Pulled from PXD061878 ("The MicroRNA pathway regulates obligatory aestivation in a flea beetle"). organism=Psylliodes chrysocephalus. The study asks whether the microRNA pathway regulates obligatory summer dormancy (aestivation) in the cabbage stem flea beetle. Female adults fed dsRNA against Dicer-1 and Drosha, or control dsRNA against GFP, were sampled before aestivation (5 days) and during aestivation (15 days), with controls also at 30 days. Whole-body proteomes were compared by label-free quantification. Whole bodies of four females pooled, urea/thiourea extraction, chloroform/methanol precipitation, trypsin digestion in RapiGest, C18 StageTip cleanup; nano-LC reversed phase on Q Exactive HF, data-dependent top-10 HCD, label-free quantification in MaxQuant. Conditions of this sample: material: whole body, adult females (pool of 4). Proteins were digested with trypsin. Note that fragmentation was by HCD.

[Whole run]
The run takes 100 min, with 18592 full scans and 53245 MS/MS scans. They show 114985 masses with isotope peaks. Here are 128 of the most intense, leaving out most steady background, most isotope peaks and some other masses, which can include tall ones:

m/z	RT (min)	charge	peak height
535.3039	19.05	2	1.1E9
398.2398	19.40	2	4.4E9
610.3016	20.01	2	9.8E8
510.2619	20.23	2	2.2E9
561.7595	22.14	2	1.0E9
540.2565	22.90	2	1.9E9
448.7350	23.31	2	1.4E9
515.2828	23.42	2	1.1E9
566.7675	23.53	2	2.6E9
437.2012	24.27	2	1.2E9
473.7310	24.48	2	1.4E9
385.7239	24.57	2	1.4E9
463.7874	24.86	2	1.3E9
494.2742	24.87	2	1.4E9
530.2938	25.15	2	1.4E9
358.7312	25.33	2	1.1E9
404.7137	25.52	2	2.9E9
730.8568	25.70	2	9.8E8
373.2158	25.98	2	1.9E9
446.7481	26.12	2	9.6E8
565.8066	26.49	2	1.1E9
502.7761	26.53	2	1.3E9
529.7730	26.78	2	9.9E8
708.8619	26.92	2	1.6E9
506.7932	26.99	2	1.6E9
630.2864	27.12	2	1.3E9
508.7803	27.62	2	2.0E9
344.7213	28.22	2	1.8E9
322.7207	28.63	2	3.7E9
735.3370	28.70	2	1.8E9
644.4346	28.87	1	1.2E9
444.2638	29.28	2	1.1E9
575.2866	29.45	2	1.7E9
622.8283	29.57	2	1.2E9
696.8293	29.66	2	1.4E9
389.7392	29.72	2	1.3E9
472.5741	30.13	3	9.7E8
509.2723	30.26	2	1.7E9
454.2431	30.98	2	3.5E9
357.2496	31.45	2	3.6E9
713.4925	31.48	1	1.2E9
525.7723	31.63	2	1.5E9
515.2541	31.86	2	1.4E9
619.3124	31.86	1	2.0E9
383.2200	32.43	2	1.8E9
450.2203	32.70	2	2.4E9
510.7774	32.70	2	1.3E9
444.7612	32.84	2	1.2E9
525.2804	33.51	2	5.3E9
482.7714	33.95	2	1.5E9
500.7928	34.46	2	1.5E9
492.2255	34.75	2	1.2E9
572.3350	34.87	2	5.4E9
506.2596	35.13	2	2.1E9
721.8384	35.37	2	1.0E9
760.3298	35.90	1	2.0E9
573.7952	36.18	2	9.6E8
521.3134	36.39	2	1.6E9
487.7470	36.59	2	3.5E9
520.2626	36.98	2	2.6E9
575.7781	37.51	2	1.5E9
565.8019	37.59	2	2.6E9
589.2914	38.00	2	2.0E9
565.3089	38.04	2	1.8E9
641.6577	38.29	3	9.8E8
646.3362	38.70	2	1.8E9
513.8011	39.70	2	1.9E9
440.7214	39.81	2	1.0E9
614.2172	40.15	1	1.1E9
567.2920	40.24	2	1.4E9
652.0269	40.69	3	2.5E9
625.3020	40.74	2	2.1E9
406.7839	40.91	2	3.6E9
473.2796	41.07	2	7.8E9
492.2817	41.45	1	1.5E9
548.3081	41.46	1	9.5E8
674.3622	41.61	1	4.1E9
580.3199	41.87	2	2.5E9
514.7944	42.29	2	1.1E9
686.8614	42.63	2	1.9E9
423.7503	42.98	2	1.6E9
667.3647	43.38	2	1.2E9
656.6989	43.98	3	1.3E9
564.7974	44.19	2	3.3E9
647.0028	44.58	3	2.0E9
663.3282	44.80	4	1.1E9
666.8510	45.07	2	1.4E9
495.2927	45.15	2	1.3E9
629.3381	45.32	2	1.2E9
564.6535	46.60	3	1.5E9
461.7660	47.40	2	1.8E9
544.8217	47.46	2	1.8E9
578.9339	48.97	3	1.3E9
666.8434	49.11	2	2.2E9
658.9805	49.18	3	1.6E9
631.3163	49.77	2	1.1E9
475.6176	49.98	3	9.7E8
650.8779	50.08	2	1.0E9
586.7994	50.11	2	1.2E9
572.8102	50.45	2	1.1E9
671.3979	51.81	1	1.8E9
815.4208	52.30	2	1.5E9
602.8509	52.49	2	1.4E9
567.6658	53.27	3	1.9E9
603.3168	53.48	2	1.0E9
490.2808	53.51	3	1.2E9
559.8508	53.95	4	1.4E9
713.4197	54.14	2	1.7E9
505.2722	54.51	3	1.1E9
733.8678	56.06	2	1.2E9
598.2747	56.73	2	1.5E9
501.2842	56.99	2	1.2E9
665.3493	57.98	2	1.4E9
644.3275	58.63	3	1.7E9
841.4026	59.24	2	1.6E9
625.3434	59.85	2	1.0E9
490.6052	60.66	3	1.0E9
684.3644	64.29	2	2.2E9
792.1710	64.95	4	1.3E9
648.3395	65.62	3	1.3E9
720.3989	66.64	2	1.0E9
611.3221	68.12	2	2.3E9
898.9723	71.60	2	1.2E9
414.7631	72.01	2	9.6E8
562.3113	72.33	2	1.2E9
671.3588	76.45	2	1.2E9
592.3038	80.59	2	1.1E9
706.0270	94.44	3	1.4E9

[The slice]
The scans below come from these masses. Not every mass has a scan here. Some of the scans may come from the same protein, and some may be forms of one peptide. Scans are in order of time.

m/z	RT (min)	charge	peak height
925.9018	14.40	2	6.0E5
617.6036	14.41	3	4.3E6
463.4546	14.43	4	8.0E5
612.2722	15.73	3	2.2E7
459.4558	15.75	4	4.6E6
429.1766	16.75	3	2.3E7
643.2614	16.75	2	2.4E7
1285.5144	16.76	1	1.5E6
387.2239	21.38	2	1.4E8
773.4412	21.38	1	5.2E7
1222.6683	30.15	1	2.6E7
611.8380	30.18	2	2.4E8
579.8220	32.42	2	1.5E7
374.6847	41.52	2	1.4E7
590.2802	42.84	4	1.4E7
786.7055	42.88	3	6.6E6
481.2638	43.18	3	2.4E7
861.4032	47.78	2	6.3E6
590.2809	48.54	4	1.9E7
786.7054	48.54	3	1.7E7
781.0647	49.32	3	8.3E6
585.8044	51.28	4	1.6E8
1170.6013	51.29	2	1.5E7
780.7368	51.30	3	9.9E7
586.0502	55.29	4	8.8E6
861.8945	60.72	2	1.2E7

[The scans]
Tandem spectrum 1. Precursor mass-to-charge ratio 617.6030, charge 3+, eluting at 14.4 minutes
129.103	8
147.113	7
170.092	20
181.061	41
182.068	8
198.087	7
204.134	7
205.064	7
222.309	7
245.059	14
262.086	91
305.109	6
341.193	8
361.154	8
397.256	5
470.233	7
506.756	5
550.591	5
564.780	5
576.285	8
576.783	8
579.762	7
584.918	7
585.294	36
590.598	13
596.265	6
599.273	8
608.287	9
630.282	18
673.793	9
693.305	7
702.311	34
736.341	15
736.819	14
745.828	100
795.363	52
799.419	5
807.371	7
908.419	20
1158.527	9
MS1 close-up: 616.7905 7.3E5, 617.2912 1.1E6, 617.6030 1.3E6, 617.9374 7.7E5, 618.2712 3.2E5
First choice: NM(+15.99)VSGSTSYTAHEEHGK (prob. 99%)
Protein: Apolipophorin (PSYICH_LOCUS3168, A0A9P0CET2)
Ion assignments:
129.103	8	y1-H2O
147.113	7	y1
170.092	20	none
181.061	41	none
182.068	8	none
198.087	7	b2-CH4SO
204.134	7	y2
205.064	7	none
222.309	7	none
245.059	14	b2-NH3
262.086	91	b2
305.109	6	none
341.193	8	y3
361.154	8	b3
397.256	5	none
470.233	7	y4
506.756	5	none
550.591	5	none
564.780	5	none
576.285	8	none
576.783	8	none
579.762	7	y10(2+)
584.918	7	none
585.294	36	none
590.598	13	none
596.265	6	none
599.273	8	y5
608.287	9	none
630.282	18	y11(2+)
673.793	9	y12(2+)
693.305	7	y13-H2O(2+)
702.311	34	y13(2+)
736.341	15	y6
736.819	14	y14-H2O(2+)
745.828	100	y14(2+)
795.363	52	y15(2+)
799.419	5	none
807.371	7	y7
908.419	20	y8
1158.527	9	y10

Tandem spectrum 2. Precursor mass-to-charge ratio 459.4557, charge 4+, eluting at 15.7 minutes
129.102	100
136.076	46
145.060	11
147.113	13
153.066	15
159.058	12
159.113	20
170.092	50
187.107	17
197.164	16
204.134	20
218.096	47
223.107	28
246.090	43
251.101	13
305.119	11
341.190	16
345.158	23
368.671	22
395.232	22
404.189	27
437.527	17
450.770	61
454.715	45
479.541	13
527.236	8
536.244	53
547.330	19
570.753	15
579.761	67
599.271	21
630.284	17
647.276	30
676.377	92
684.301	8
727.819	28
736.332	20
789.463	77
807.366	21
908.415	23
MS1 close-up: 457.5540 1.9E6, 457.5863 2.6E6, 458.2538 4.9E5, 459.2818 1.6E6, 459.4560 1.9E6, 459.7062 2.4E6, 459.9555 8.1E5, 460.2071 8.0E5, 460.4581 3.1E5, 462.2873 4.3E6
Compared with scan 1, the neutral mass is about 15.99 Da lighter. Recurring here: that scan's y2, y3, y5, y6, y7, y8, y10(2+) and y11(2+). Moved by the same mass: scan 1's b2 to 246.090, b3 to 345.158.
First choice: NMVSGSTSYTAHEEHGK (prob. 99%)
Protein: Apolipophorin (PSYICH_LOCUS3168, A0A9P0CET2)
Ion assignments:
129.102	100	y1-H2O
136.076	46	imm. Y
145.060	11	int SG
147.113	13	y1
153.066	15	none
159.058	12	none
159.113	20	none
170.092	50	none
187.107	17	y2-NH3
197.164	16	none
204.134	20	y2
218.096	47	a2
223.107	28	int SY-CO
246.090	43	b2
251.101	13	int SY
305.119	11	none
341.190	16	y3
345.158	23	b3
368.671	22	y6(2+)
395.232	22	none
404.189	27	y7(2+)
437.527	17	none
450.770	61	none
454.715	45	y8(2+)
479.541	13	none
527.236	8	y9-H2O(2+)
536.244	53	y9(2+)
547.330	19	none
570.753	15	y10-H2O(2+)
579.761	67	y10(2+)
599.271	21	y5
630.284	17	y11(2+)
647.276	30	none
676.377	92	none
684.301	8	none
727.819	28	none
736.332	20	y6
789.463	77	none
807.366	21	y7
908.415	23	y8

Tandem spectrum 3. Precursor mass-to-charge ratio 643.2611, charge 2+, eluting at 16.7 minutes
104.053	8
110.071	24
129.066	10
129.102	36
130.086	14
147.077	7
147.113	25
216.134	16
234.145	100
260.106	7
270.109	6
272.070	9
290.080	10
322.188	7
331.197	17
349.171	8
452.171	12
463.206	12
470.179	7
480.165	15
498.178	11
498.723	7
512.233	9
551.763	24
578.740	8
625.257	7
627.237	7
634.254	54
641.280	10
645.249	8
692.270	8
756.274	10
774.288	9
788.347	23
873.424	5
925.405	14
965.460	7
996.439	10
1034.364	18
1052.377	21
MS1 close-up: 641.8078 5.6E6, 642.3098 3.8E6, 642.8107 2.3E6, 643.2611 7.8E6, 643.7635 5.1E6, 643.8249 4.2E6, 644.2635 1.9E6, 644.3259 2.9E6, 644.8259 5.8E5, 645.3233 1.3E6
First choice: EC(+57.02)AHFEYDSK (prob. 99%)
Protein: Apolipophorin (PSYICH_LOCUS3168, A0A9P0CET2)
Ion assignments:
104.053	8	none
110.071	24	imm. H
129.066	10	none
129.102	36	y1-H2O
130.086	14	y1-NH3
147.077	7	none
147.113	25	y1
216.134	16	y2-H2O
234.145	100	y2
260.106	7	none
270.109	6	none
272.070	9	b2-H2O
290.080	10	b2
322.188	7	none
331.197	17	none
349.171	8	y3
452.171	12	none
463.206	12	y7(2+)
470.179	7	a4
480.165	15	b4-H2O
498.178	11	b4
498.723	7	y8(2+)
512.233	9	y4
551.763	24	none
578.740	8	y9(2+)
625.257	7	none
627.237	7	b5-H2O
634.254	54	parent-H2O(2+)
641.280	10	y5
645.249	8	b5
692.270	8	none
756.274	10	b6-H2O
774.288	9	b6
788.347	23	y6
873.424	5	none
925.405	14	y7
965.460	7	none
996.439	10	y8
1034.364	18	b8-H2O
1052.377	21	b8

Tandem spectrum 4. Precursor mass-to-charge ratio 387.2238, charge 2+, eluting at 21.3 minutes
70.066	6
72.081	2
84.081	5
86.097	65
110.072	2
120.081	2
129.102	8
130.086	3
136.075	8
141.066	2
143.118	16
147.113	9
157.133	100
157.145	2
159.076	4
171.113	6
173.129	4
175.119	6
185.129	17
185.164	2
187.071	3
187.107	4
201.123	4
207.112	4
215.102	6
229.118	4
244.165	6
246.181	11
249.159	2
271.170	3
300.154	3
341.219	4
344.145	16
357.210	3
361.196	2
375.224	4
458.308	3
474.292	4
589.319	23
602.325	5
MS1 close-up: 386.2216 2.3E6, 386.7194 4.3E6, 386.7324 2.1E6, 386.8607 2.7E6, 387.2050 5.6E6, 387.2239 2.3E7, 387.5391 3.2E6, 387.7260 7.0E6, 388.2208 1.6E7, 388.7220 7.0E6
First choice: AIDVEVK (prob. 99%)
Protein: Apolipophorin (PSYICH_LOCUS3168, A0A9P0CET2)
Ion assignments:
70.066	6	none
72.081	2	imm. V
84.081	5	imm. K-NH3
86.097	65	imm. L/I
110.072	2	none
120.081	2	none
129.102	8	y1-H2O
130.086	3	y1-NH3
136.075	8	none
141.066	2	none
143.118	16	none
147.113	9	y1
157.133	100	a2
157.145	2	none
159.076	4	none
171.113	6	none
173.129	4	none
175.119	6	none
185.129	17	b2
185.164	2	none
187.071	3	none
187.107	4	int DV-CO
201.123	4	int ID-CO
207.112	4	none
215.102	6	int DV
229.118	4	int ID
244.165	6	none
246.181	11	y2
249.159	2	none
271.170	3	none
300.154	3	b3
341.219	4	none
344.145	16	int DVE
357.210	3	y3-H2O
361.196	2	none
375.224	4	y3
458.308	3	none
474.292	4	y4
589.319	23	y5
602.325	5	none

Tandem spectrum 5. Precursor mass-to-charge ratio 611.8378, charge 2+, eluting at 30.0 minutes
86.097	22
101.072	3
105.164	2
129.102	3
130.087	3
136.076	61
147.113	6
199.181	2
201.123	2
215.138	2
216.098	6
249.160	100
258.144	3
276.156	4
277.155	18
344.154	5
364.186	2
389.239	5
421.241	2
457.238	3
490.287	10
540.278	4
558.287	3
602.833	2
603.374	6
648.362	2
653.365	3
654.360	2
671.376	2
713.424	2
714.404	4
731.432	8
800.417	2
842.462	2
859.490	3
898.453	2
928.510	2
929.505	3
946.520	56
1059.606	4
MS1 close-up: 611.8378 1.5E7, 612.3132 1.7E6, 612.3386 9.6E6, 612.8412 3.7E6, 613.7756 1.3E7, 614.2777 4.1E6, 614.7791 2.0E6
First choice: YISQQLTLEK (prob. 99%)
Protein: Apolipophorin (PSYICH_LOCUS3168, A0A9P0CET2)
Ion assignments:
86.097	22	imm. L/I
101.072	3	imm. Q
105.164	2	none
129.102	3	y1-H2O
130.087	3	y1-NH3
136.076	61	imm. Y
147.113	6	y1
199.181	2	none
201.123	2	int IS
215.138	2	int LT
216.098	6	int SQ
249.160	100	a2
258.144	3	y2-H2O
276.156	4	y2
277.155	18	b2
344.154	5	int SQQ
364.186	2	b3
389.239	5	y3
421.241	2	y7-H2O(2+)
457.238	3	int ISQQ
490.287	10	y4
540.278	4	none
558.287	3	none
602.833	2	parent-H2O(2+)
603.374	6	y5
648.362	2	none
653.365	3	none
654.360	2	none
671.376	2	none
713.424	2	y6-H2O
714.404	4	y6-NH3
731.432	8	y6
800.417	2	none
842.462	2	y7-NH3
859.490	3	y7
898.453	2	none
928.510	2	y8-H2O
929.505	3	b8-H2O
946.520	56	y8
1059.606	4	y9

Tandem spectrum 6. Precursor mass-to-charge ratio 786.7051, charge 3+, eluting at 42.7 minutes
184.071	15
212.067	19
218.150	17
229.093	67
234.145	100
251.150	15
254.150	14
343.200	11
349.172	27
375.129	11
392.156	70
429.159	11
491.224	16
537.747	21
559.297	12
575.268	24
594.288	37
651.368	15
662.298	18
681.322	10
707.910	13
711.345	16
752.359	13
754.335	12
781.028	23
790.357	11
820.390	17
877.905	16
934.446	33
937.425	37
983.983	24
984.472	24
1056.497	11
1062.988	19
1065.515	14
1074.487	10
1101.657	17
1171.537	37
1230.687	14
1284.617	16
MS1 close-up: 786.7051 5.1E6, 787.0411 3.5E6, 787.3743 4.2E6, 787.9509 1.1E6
First choice: NNYVLDHTVDIHFQSPEN(+0.98)SK (prob. 99%)
Protein: Apolipophorin (PSYICH_LOCUS3168, A0A9P0CET2)
Ion assignments:
184.071	15	none
212.067	19	b2-NH3
218.150	17	none
229.093	67	b2
234.145	100	y2
251.150	15	int IH
254.150	14	none
343.200	11	none
349.172	27	y3
375.129	11	b3-NH3
392.156	70	b3
429.159	11	int SPEN(+0.98)
491.224	16	b4
537.747	21	y9(2+)
559.297	12	none
575.268	24	y5
594.288	37	y10(2+)
651.368	15	none
662.298	18	y6
681.322	10	none
707.910	13	none
711.345	16	b12(2+)
752.359	13	none
754.335	12	none
781.028	23	parent-NH3(3+)
790.357	11	y7
820.390	17	y14(2+)
877.905	16	y15(2+)
934.446	33	y16(2+)
937.425	37	y8
983.983	24	y17(2+)
984.472	24	none
1056.497	11	none
1062.988	19	b18(2+)
1065.515	14	y18(2+)
1074.487	10	y9
1101.657	17	none
1171.537	37	b10
1230.687	14	none
1284.617	16	b11

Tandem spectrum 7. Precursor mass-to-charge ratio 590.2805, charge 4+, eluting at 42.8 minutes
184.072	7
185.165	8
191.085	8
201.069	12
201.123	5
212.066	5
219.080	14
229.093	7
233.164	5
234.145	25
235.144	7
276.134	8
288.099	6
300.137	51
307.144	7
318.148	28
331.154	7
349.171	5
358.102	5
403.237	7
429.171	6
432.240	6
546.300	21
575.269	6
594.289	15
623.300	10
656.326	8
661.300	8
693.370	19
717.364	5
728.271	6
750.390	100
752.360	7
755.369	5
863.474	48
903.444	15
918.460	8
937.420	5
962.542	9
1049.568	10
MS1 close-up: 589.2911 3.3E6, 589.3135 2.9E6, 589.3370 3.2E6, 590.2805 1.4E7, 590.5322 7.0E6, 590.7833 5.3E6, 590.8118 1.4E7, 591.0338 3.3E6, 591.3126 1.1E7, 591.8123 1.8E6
The same neutral mass as scan 6, in a different charge state and at about the same time. The peaks in common include that scan's b2, y2, y3, y5, y8 and y10(2+).
First choice: NNYVLDHTVDIHFQSPEN(+0.98)SK (prob. 90%)
Protein: Apolipophorin (PSYICH_LOCUS3168, A0A9P0CET2)
Ion assignments:
184.072	7	none
185.165	8	none
191.085	8	none
201.069	12	none
201.123	5	none
212.066	5	b2-NH3
219.080	14	none
229.093	7	b2
233.164	5	none
234.145	25	y2
235.144	7	none
276.134	8	none
288.099	6	none
300.137	51	none
307.144	7	none
318.148	28	none
331.154	7	none
349.171	5	y3
358.102	5	none
403.237	7	none
429.171	6	none
432.240	6	none
546.300	21	none
575.269	6	y5
594.289	15	y10(2+)
623.300	10	y16(3+)
656.326	8	y17(3+)
661.300	8	none
693.370	19	none
717.364	5	none
728.271	6	none
750.390	100	none
752.360	7	none
755.369	5	none
863.474	48	none
903.444	15	none
918.460	8	none
937.420	5	y8
962.542	9	none
1049.568	10	none

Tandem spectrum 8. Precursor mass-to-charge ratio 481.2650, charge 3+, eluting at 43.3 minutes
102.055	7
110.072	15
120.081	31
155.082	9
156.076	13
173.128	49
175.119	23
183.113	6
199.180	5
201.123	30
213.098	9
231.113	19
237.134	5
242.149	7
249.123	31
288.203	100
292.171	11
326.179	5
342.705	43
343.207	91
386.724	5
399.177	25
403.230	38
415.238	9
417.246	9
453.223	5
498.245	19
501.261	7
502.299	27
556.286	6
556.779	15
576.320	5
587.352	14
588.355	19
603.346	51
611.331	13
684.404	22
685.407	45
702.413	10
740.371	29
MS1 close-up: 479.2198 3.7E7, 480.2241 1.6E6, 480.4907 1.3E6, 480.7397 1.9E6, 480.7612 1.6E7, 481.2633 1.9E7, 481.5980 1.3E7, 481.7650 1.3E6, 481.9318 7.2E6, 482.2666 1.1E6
First choice: FNHVLEVTVDLR (prob. 99%)
Protein: Apolipophorin (PSYICH_LOCUS3168, A0A9P0CET2)
Ion assignments:
102.055	7	imm. E
110.072	15	imm. H
120.081	31	imm. F
155.082	9	none
156.076	13	none
173.128	49	int VT-CO
175.119	23	y1
183.113	6	int VT-H2O
199.180	5	none
201.123	30	int VT
213.098	9	none
231.113	19	none
237.134	5	int HV
242.149	7	none
249.123	31	none
288.203	100	y2
292.171	11	none
326.179	5	none
342.705	43	y6-H2O(2+)
343.207	91	none
386.724	5	none
399.177	25	b3
403.230	38	y3
415.238	9	none
417.246	9	none
453.223	5	none
498.245	19	b4
501.261	7	none
502.299	27	y4
556.286	6	none
556.779	15	none
576.320	5	none
587.352	14	none
588.355	19	none
603.346	51	y5
611.331	13	b5
684.404	22	y6-H2O
685.407	45	none
702.413	10	y6
740.371	29	b6

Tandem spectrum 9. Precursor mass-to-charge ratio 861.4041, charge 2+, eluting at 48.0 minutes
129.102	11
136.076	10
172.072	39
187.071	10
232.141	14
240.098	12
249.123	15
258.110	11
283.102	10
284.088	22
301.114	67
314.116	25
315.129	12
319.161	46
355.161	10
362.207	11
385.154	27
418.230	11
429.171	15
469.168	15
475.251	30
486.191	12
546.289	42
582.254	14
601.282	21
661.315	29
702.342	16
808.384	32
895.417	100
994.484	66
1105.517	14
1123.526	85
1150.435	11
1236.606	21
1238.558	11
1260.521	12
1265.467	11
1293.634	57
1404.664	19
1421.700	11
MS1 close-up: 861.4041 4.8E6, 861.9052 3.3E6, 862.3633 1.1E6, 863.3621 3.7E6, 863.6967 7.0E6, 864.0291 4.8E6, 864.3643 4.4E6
First choice: NGEQGLEVSFDAGVGDK (prob. 99%)
Protein: Apolipophorin (PSYICH_LOCUS3168, A0A9P0CET2)
Ion assignments:
129.102	11	y1-H2O
136.076	10	none
172.072	39	b2
187.071	10	int GE
232.141	14	none
240.098	12	int EQ-H2O
249.123	15	none
258.110	11	int EQ
283.102	10	b3-H2O
284.088	22	b3-NH3
301.114	67	b3
314.116	25	none
315.129	12	int GEQ
319.161	46	y3
355.161	10	none
362.207	11	none
385.154	27	none
418.230	11	y4
429.171	15	b4
469.168	15	b5-NH3
475.251	30	y5
486.191	12	b5
546.289	42	y6
582.254	14	b6-NH3
601.282	21	none
661.315	29	y7
702.342	16	y14-H2O(2+)
808.384	32	y8
895.417	100	y9
994.484	66	y10
1105.517	14	y11-H2O
1123.526	85	y11
1150.435	11	none
1236.606	21	y12
1238.558	11	none
1260.521	12	none
1265.467	11	none
1293.634	57	y13
1404.664	19	y14-NH3
1421.700	11	y14

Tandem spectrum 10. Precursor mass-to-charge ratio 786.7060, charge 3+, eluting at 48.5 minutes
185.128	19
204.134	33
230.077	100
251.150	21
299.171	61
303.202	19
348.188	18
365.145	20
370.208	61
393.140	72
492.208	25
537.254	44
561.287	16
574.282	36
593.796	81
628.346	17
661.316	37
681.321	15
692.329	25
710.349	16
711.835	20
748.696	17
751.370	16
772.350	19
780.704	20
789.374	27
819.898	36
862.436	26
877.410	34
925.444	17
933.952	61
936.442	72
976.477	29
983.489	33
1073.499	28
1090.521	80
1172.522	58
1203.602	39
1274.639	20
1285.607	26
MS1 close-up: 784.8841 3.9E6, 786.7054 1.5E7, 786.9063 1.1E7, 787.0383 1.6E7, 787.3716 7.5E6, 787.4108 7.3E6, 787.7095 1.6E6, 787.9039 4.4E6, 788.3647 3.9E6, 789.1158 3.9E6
First choice: N(+0.98)NYVLDHTVDIHFQSPENSK (prob. 60%) / NN(+0.98)YVLDHTVDIHFQSPENSK (prob. 35%)
The peaks do not settle the modification site.
Protein: Apolipophorin (PSYICH_LOCUS3168, A0A9P0CET2)
Ion assignments for the first candidate:
185.128	19	none
204.134	33	none
230.077	100	b2
251.150	21	int IH
299.171	61	none
303.202	19	none
348.188	18	y3
365.145	20	a3
370.208	61	none
393.140	72	b3
492.208	25	b4
537.254	44	y9(2+)
561.287	16	none
574.282	36	y5
593.796	81	y10(2+)
628.346	17	none
661.316	37	y6
681.321	15	none
692.329	25	y12-NH3(2+)
710.349	16	y18(3+)
711.835	20	b12(2+)
748.696	17	none
751.370	16	y13(2+)
772.350	19	y7-NH3
780.704	20	parent-H2O(3+)
789.374	27	y7
819.898	36	y14(2+)
862.436	26	none
877.410	34	y15(2+)
925.444	17	y16-NH3(2+)
933.952	61	y16(2+)
936.442	72	y8
976.477	29	none
983.489	33	y17(2+)
1073.499	28	y9
1090.521	80	none
1172.522	58	b10
1203.602	39	none
1274.639	20	none
1285.607	26	b11

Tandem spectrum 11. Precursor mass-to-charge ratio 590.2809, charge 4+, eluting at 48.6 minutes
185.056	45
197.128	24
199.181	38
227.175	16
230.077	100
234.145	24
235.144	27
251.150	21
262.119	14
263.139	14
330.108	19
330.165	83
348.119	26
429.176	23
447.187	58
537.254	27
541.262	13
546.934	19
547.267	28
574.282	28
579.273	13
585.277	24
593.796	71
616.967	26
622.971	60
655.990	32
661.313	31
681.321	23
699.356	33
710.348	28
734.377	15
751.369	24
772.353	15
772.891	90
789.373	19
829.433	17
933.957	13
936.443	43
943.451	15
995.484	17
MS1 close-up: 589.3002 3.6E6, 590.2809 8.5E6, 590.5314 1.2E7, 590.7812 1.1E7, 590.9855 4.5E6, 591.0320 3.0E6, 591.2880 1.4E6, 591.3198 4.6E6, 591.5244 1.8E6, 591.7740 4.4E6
First choice: NN(+0.98)YVLDHTVDIHFQSPENSK (prob. 65%) / N(+0.98)NYVLDHTVDIHFQSPENSK (prob. 35%)
The peaks do not settle the modification site.
Protein: Apolipophorin (PSYICH_LOCUS3168, A0A9P0CET2)
Ion assignments for the first candidate:
185.056	45	none
197.128	24	none
199.181	38	none
227.175	16	none
230.077	100	b2
234.145	24	y2
235.144	27	int YV-CO
251.150	21	int IH
262.119	14	none
263.139	14	int YV
330.108	19	none
330.165	83	none
348.119	26	none
429.176	23	none
447.187	58	none
537.254	27	y9(2+)
541.262	13	none
546.934	19	y14(3+)
547.267	28	y14(3+) iso1
574.282	28	y5
579.273	13	none
585.277	24	y15(3+)
593.796	71	y10(2+)
616.967	26	none
622.971	60	y16(3+)
655.990	32	y17(3+)
661.313	31	y6
681.321	23	none
699.356	33	none
710.348	28	y18(3+)
734.377	15	none
751.369	24	y13(2+)
772.353	15	y7-NH3
772.891	90	none
789.373	19	y7
829.433	17	none
933.957	13	y16(2+)
936.443	43	y8
943.451	15	none
995.484	17	none

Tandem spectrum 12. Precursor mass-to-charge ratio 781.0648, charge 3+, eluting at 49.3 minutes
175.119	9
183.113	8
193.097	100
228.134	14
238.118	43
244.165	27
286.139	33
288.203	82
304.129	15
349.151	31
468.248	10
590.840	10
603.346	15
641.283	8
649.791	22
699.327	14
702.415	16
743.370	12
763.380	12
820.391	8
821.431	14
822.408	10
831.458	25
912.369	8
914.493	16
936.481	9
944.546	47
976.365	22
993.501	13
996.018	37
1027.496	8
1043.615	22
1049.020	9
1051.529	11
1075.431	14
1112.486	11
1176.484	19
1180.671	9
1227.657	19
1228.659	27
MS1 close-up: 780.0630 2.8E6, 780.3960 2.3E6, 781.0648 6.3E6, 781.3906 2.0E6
Relative to scan 8, the neutral mass is about 899.40 Da heavier. The peaks in common include scan 8's y1, y2, y5 and y6.
First choice: INQNDADKFN(+0.98)HVLEVTVDLR (prob. 80%) / INQN(+0.98)DADKFNHVLEVTVDLR (prob. 10%)
The peaks do not settle the modification site.
Protein: Apolipophorin (PSYICH_LOCUS3168, A0A9P0CET2)
Ion assignments for the first candidate:
175.119	9	y1
183.113	8	none
193.097	100	none
228.134	14	b2
238.118	43	none
244.165	27	none
286.139	33	none
288.203	82	y2
304.129	15	none
349.151	31	none
468.248	10	none
590.840	10	y10(2+)
603.346	15	y5
641.283	8	b11-NH3(2+)
649.791	22	b11(2+)
699.327	14	b12(2+)
702.415	16	y6
743.370	12	y19(3+)
763.380	12	none
820.391	8	b14(2+)
821.431	14	none
822.408	10	none
831.458	25	y7
912.369	8	none
914.493	16	none
936.481	9	y16(2+)
944.546	47	y8
976.365	22	none
993.501	13	y17(2+)
996.018	37	none
1027.496	8	b18(2+)
1043.615	22	y9
1049.020	9	y18-NH3(2+)
1051.529	11	none
1075.431	14	none
1112.486	11	none
1176.484	19	none
1180.671	9	y10
1227.657	19	none
1228.659	27	none

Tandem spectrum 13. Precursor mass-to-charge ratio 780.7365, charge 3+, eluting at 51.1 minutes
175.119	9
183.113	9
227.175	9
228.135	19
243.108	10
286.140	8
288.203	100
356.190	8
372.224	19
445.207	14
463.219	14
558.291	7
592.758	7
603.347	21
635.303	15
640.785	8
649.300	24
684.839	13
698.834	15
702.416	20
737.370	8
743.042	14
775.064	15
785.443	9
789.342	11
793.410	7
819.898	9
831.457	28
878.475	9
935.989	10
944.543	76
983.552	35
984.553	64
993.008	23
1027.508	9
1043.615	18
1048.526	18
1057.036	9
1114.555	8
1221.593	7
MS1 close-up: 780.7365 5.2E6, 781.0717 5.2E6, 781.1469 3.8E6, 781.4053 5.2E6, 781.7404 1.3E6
Against scan 8, this peptide measures about 898.41 Da heavier. The peaks in common include scan 8's y1, y2, y5 and y6.
First choice: INQNDADKFNHVLEVTVDLR (prob. 99%)
Protein: Apolipophorin (PSYICH_LOCUS3168, A0A9P0CET2)
Ion assignments:
175.119	9	y1
183.113	9	none
227.175	9	none
228.135	19	b2
243.108	10	int NQ
286.140	8	none
288.203	100	y2
356.190	8	b3
372.224	19	none
445.207	14	none
463.219	14	none
558.291	7	none
592.758	7	none
603.347	21	y5
635.303	15	none
640.785	8	b11-NH3(2+)
649.300	24	b11(2+)
684.839	13	none
698.834	15	b12(2+)
702.416	20	y6
737.370	8	none
743.042	14	y19(3+)
775.064	15	parent-NH3(3+)
785.443	9	y13(2+)
789.342	11	none
793.410	7	none
819.898	9	b14(2+)
831.457	28	y7
878.475	9	y15(2+)
935.989	10	y16(2+)
944.543	76	y8
983.552	35	none
984.553	64	none
993.008	23	y17(2+)
1027.508	9	none
1043.615	18	y9
1048.526	18	y18-NH3(2+)
1057.036	9	y18(2+)
1114.555	8	none
1221.593	7	none

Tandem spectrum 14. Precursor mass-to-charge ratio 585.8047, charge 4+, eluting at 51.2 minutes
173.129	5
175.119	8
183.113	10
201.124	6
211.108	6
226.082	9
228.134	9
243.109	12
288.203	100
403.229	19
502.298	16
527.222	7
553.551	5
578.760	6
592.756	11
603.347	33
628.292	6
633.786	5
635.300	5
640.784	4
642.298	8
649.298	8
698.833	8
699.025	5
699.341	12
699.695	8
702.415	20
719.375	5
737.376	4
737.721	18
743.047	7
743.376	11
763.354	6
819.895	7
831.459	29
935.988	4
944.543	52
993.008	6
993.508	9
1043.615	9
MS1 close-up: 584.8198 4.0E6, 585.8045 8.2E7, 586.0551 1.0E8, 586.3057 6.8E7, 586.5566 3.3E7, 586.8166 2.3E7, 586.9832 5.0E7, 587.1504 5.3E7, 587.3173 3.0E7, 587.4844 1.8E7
The same neutral mass as scan 13, in a different charge state and at about the same time. Shared peaks include that scan's y5, y6, y7, y8, y9, y16(2+), y17(2+) and y19(3+).
First choice: INQNDADKFNHVLEVTVDLR (prob. 99%)
Protein: Apolipophorin (PSYICH_LOCUS3168, A0A9P0CET2)
Ion assignments:
173.129	5	int VT-CO
175.119	8	y1
183.113	10	int VT-H2O
201.124	6	int VT
211.108	6	b2-NH3
226.082	9	none
228.134	9	b2
243.109	12	int NQ
288.203	100	y2
403.229	19	y3
502.298	16	y4
527.222	7	none
553.551	5	none
578.760	6	none
592.756	11	none
603.347	33	y5
628.292	6	none
633.786	5	none
635.300	5	none
640.784	4	b11-NH3(2+)
642.298	8	none
649.298	8	b11(2+)
698.833	8	b12(2+)
699.025	5	none
699.341	12	b12(2+) iso1
699.695	8	none
702.415	20	y6
719.375	5	none
737.376	4	none
737.721	18	none
743.047	7	y19(3+)
743.376	11	y19(3+) iso1
763.354	6	none
819.895	7	b14(2+)
831.459	29	y7
935.988	4	y16(2+)
944.543	52	y8
993.008	6	y17(2+)
993.508	9	y17(2+) iso1
1043.615	9	y9

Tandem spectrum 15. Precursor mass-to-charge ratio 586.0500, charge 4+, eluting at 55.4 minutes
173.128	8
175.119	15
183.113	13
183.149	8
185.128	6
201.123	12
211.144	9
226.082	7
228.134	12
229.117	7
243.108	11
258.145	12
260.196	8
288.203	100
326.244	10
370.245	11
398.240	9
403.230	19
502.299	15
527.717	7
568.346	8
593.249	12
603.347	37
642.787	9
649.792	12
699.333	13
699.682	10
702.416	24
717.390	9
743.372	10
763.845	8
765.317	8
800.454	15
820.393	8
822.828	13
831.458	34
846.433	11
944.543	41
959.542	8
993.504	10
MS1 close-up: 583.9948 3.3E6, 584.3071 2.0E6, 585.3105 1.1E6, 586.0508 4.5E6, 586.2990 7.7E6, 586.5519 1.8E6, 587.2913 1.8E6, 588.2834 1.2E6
Relative to scan 14, this peptide measures about 0.98 Da heavier. Recurring here: that scan's y1, y2, y3, y4, y5, y6, y7 and y8. Moved by the same mass, divided by the ion's charge: that scan's b11(2+) to 649.792, b12(2+) to 699.333, b14(2+) to 820.393, y17(2+) to 993.504, y19(3+) to 743.372.
First choice: INQN(+0.98)DADKFNHVLEVTVDLR (prob. 50%) / INQNDADKFN(+0.98)HVLEVTVDLR (prob. 35%) / INQ(+0.98)NDADKFNHVLEVTVDLR (prob. 5%)
The peaks do not settle the modification site.
Protein: Apolipophorin (PSYICH_LOCUS3168, A0A9P0CET2)
Ion assignments for the first candidate:
173.128	8	int VT-CO
175.119	15	y1
183.113	13	int VT-H2O
183.149	8	none
185.128	6	none
201.123	12	int VT
211.144	9	none
226.082	7	none
228.134	12	b2
229.117	7	int EV
243.108	11	int NQ
258.145	12	none
260.196	8	none
288.203	100	y2
326.244	10	none
370.245	11	none
398.240	9	none
403.230	19	y3
502.299	15	y4
527.717	7	none
568.346	8	none
593.249	12	none
603.347	37	y5
642.787	9	none
649.792	12	b11(2+)
699.333	13	b12(2+)
699.682	10	none
702.416	24	y6
717.390	9	none
743.372	10	y19(3+)
763.845	8	none
765.317	8	none
800.454	15	none
820.393	8	b14(2+)
822.828	13	none
831.458	34	y7
846.433	11	none
944.543	41	y8
959.542	8	none
993.504	10	y17(2+)

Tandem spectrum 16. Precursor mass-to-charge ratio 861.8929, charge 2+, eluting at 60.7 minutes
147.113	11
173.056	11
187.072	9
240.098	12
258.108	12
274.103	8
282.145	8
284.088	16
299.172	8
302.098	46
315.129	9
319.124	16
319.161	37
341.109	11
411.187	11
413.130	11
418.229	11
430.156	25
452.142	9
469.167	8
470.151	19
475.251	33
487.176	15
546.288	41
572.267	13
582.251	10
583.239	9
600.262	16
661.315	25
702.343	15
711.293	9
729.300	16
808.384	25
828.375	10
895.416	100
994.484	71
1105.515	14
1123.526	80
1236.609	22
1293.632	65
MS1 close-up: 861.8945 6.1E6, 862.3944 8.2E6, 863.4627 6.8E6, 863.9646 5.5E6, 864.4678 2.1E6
Against scan 9, this peptide measures about 0.98 Da heavier. The peaks in common include scan 9's y6, y7, y8, y9, y10, y11, y12 and y13. Shifted by that mass: scan 9's b2 to 173.056, b3 to 302.098, b4 to 430.156, b5 to 487.176.
First choice: N(+0.98)GEQGLEVSFDAGVGDK (prob. 95%)
Protein: Apolipophorin (PSYICH_LOCUS3168, A0A9P0CET2)
Ion assignments:
147.113	11	y1
173.056	11	b2
187.072	9	int GE
240.098	12	int EQ-H2O
258.108	12	int EQ
274.103	8	a3
282.145	8	none
284.088	16	b3-H2O
299.172	8	int QGL
302.098	46	b3
315.129	9	int GEQ
319.124	16	none
319.161	37	y3
341.109	11	none
411.187	11	none
413.130	11	b4-NH3
418.229	11	y4
430.156	25	b4
452.142	9	none
469.167	8	b5-H2O
470.151	19	b5-NH3
475.251	33	y5
487.176	15	b5
546.288	41	y6
572.267	13	a6
582.251	10	b6-H2O
583.239	9	b6-NH3
600.262	16	b6
661.315	25	y7
702.343	15	y14-H2O(2+)
711.293	9	b7-H2O
729.300	16	b7
808.384	25	y8
828.375	10	b8
895.416	100	y9
994.484	71	y10
1105.515	14	y11-H2O
1123.526	80	y11
1236.609	22	y12
1293.632	65	y13

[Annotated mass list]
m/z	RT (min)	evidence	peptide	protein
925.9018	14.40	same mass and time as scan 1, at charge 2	NM(+15.99)VSGSTSYTAHEEHGK	Apolipophorin (A0A9P0CET2)
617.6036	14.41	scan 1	NM(+15.99)VSGSTSYTAHEEHGK	Apolipophorin (A0A9P0CET2)
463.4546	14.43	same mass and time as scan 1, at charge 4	NM(+15.99)VSGSTSYTAHEEHGK	Apolipophorin (A0A9P0CET2)
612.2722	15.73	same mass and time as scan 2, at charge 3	NMVSGSTSYTAHEEHGK	Apolipophorin (A0A9P0CET2)
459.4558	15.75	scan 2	NMVSGSTSYTAHEEHGK	Apolipophorin (A0A9P0CET2)
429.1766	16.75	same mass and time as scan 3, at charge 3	EC(+57.02)AHFEYDSK	Apolipophorin (A0A9P0CET2)
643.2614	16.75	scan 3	EC(+57.02)AHFEYDSK	Apolipophorin (A0A9P0CET2)
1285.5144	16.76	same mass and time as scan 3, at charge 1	EC(+57.02)AHFEYDSK	Apolipophorin (A0A9P0CET2)
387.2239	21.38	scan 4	AIDVEVK	Apolipophorin (A0A9P0CET2)
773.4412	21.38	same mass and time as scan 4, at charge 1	AIDVEVK	Apolipophorin (A0A9P0CET2)
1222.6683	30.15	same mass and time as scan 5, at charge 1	YISQQLTLEK	Apolipophorin (A0A9P0CET2)
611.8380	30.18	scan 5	YISQQLTLEK	Apolipophorin (A0A9P0CET2)
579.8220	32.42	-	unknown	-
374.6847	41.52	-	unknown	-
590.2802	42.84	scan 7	NNYVLDHTVDIHFQSPEN(+0.98)SK	Apolipophorin (A0A9P0CET2)
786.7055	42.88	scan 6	NNYVLDHTVDIHFQSPEN(+0.98)SK	Apolipophorin (A0A9P0CET2)
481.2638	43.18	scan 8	FNHVLEVTVDLR	Apolipophorin (A0A9P0CET2)
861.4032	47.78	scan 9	NGEQGLEVSFDAGVGDK	Apolipophorin (A0A9P0CET2)
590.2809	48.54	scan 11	NN(+0.98)YVLDHTVDIHFQSPENSK (site uncertain)	Apolipophorin (A0A9P0CET2)
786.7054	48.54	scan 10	N(+0.98)NYVLDHTVDIHFQSPENSK (site uncertain)	Apolipophorin (A0A9P0CET2)
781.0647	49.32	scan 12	INQNDADKFN(+0.98)HVLEVTVDLR (site uncertain)	Apolipophorin (A0A9P0CET2)
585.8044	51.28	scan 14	INQNDADKFNHVLEVTVDLR	Apolipophorin (A0A9P0CET2)
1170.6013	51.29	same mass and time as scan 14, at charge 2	INQNDADKFNHVLEVTVDLR	Apolipophorin (A0A9P0CET2)
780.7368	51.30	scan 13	INQNDADKFNHVLEVTVDLR	Apolipophorin (A0A9P0CET2)
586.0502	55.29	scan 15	INQN(+0.98)DADKFNHVLEVTVDLR (site uncertain)	Apolipophorin (A0A9P0CET2)
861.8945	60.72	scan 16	N(+0.98)GEQGLEVSFDAGVGDK	Apolipophorin (A0A9P0CET2)

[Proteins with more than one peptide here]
- Scans 1, 2, 3, 4, 5, 6, 7, 8, 9, 10, 11, 12, 13, 14, 15 and 16: 8 peptides of Apolipophorin (PSYICH_LOCUS3168, A0A9P0CET2). These scans cover residues 1967-1983, 2005-2038, 2056-2085 and 2102-2121 of its 3356 residues.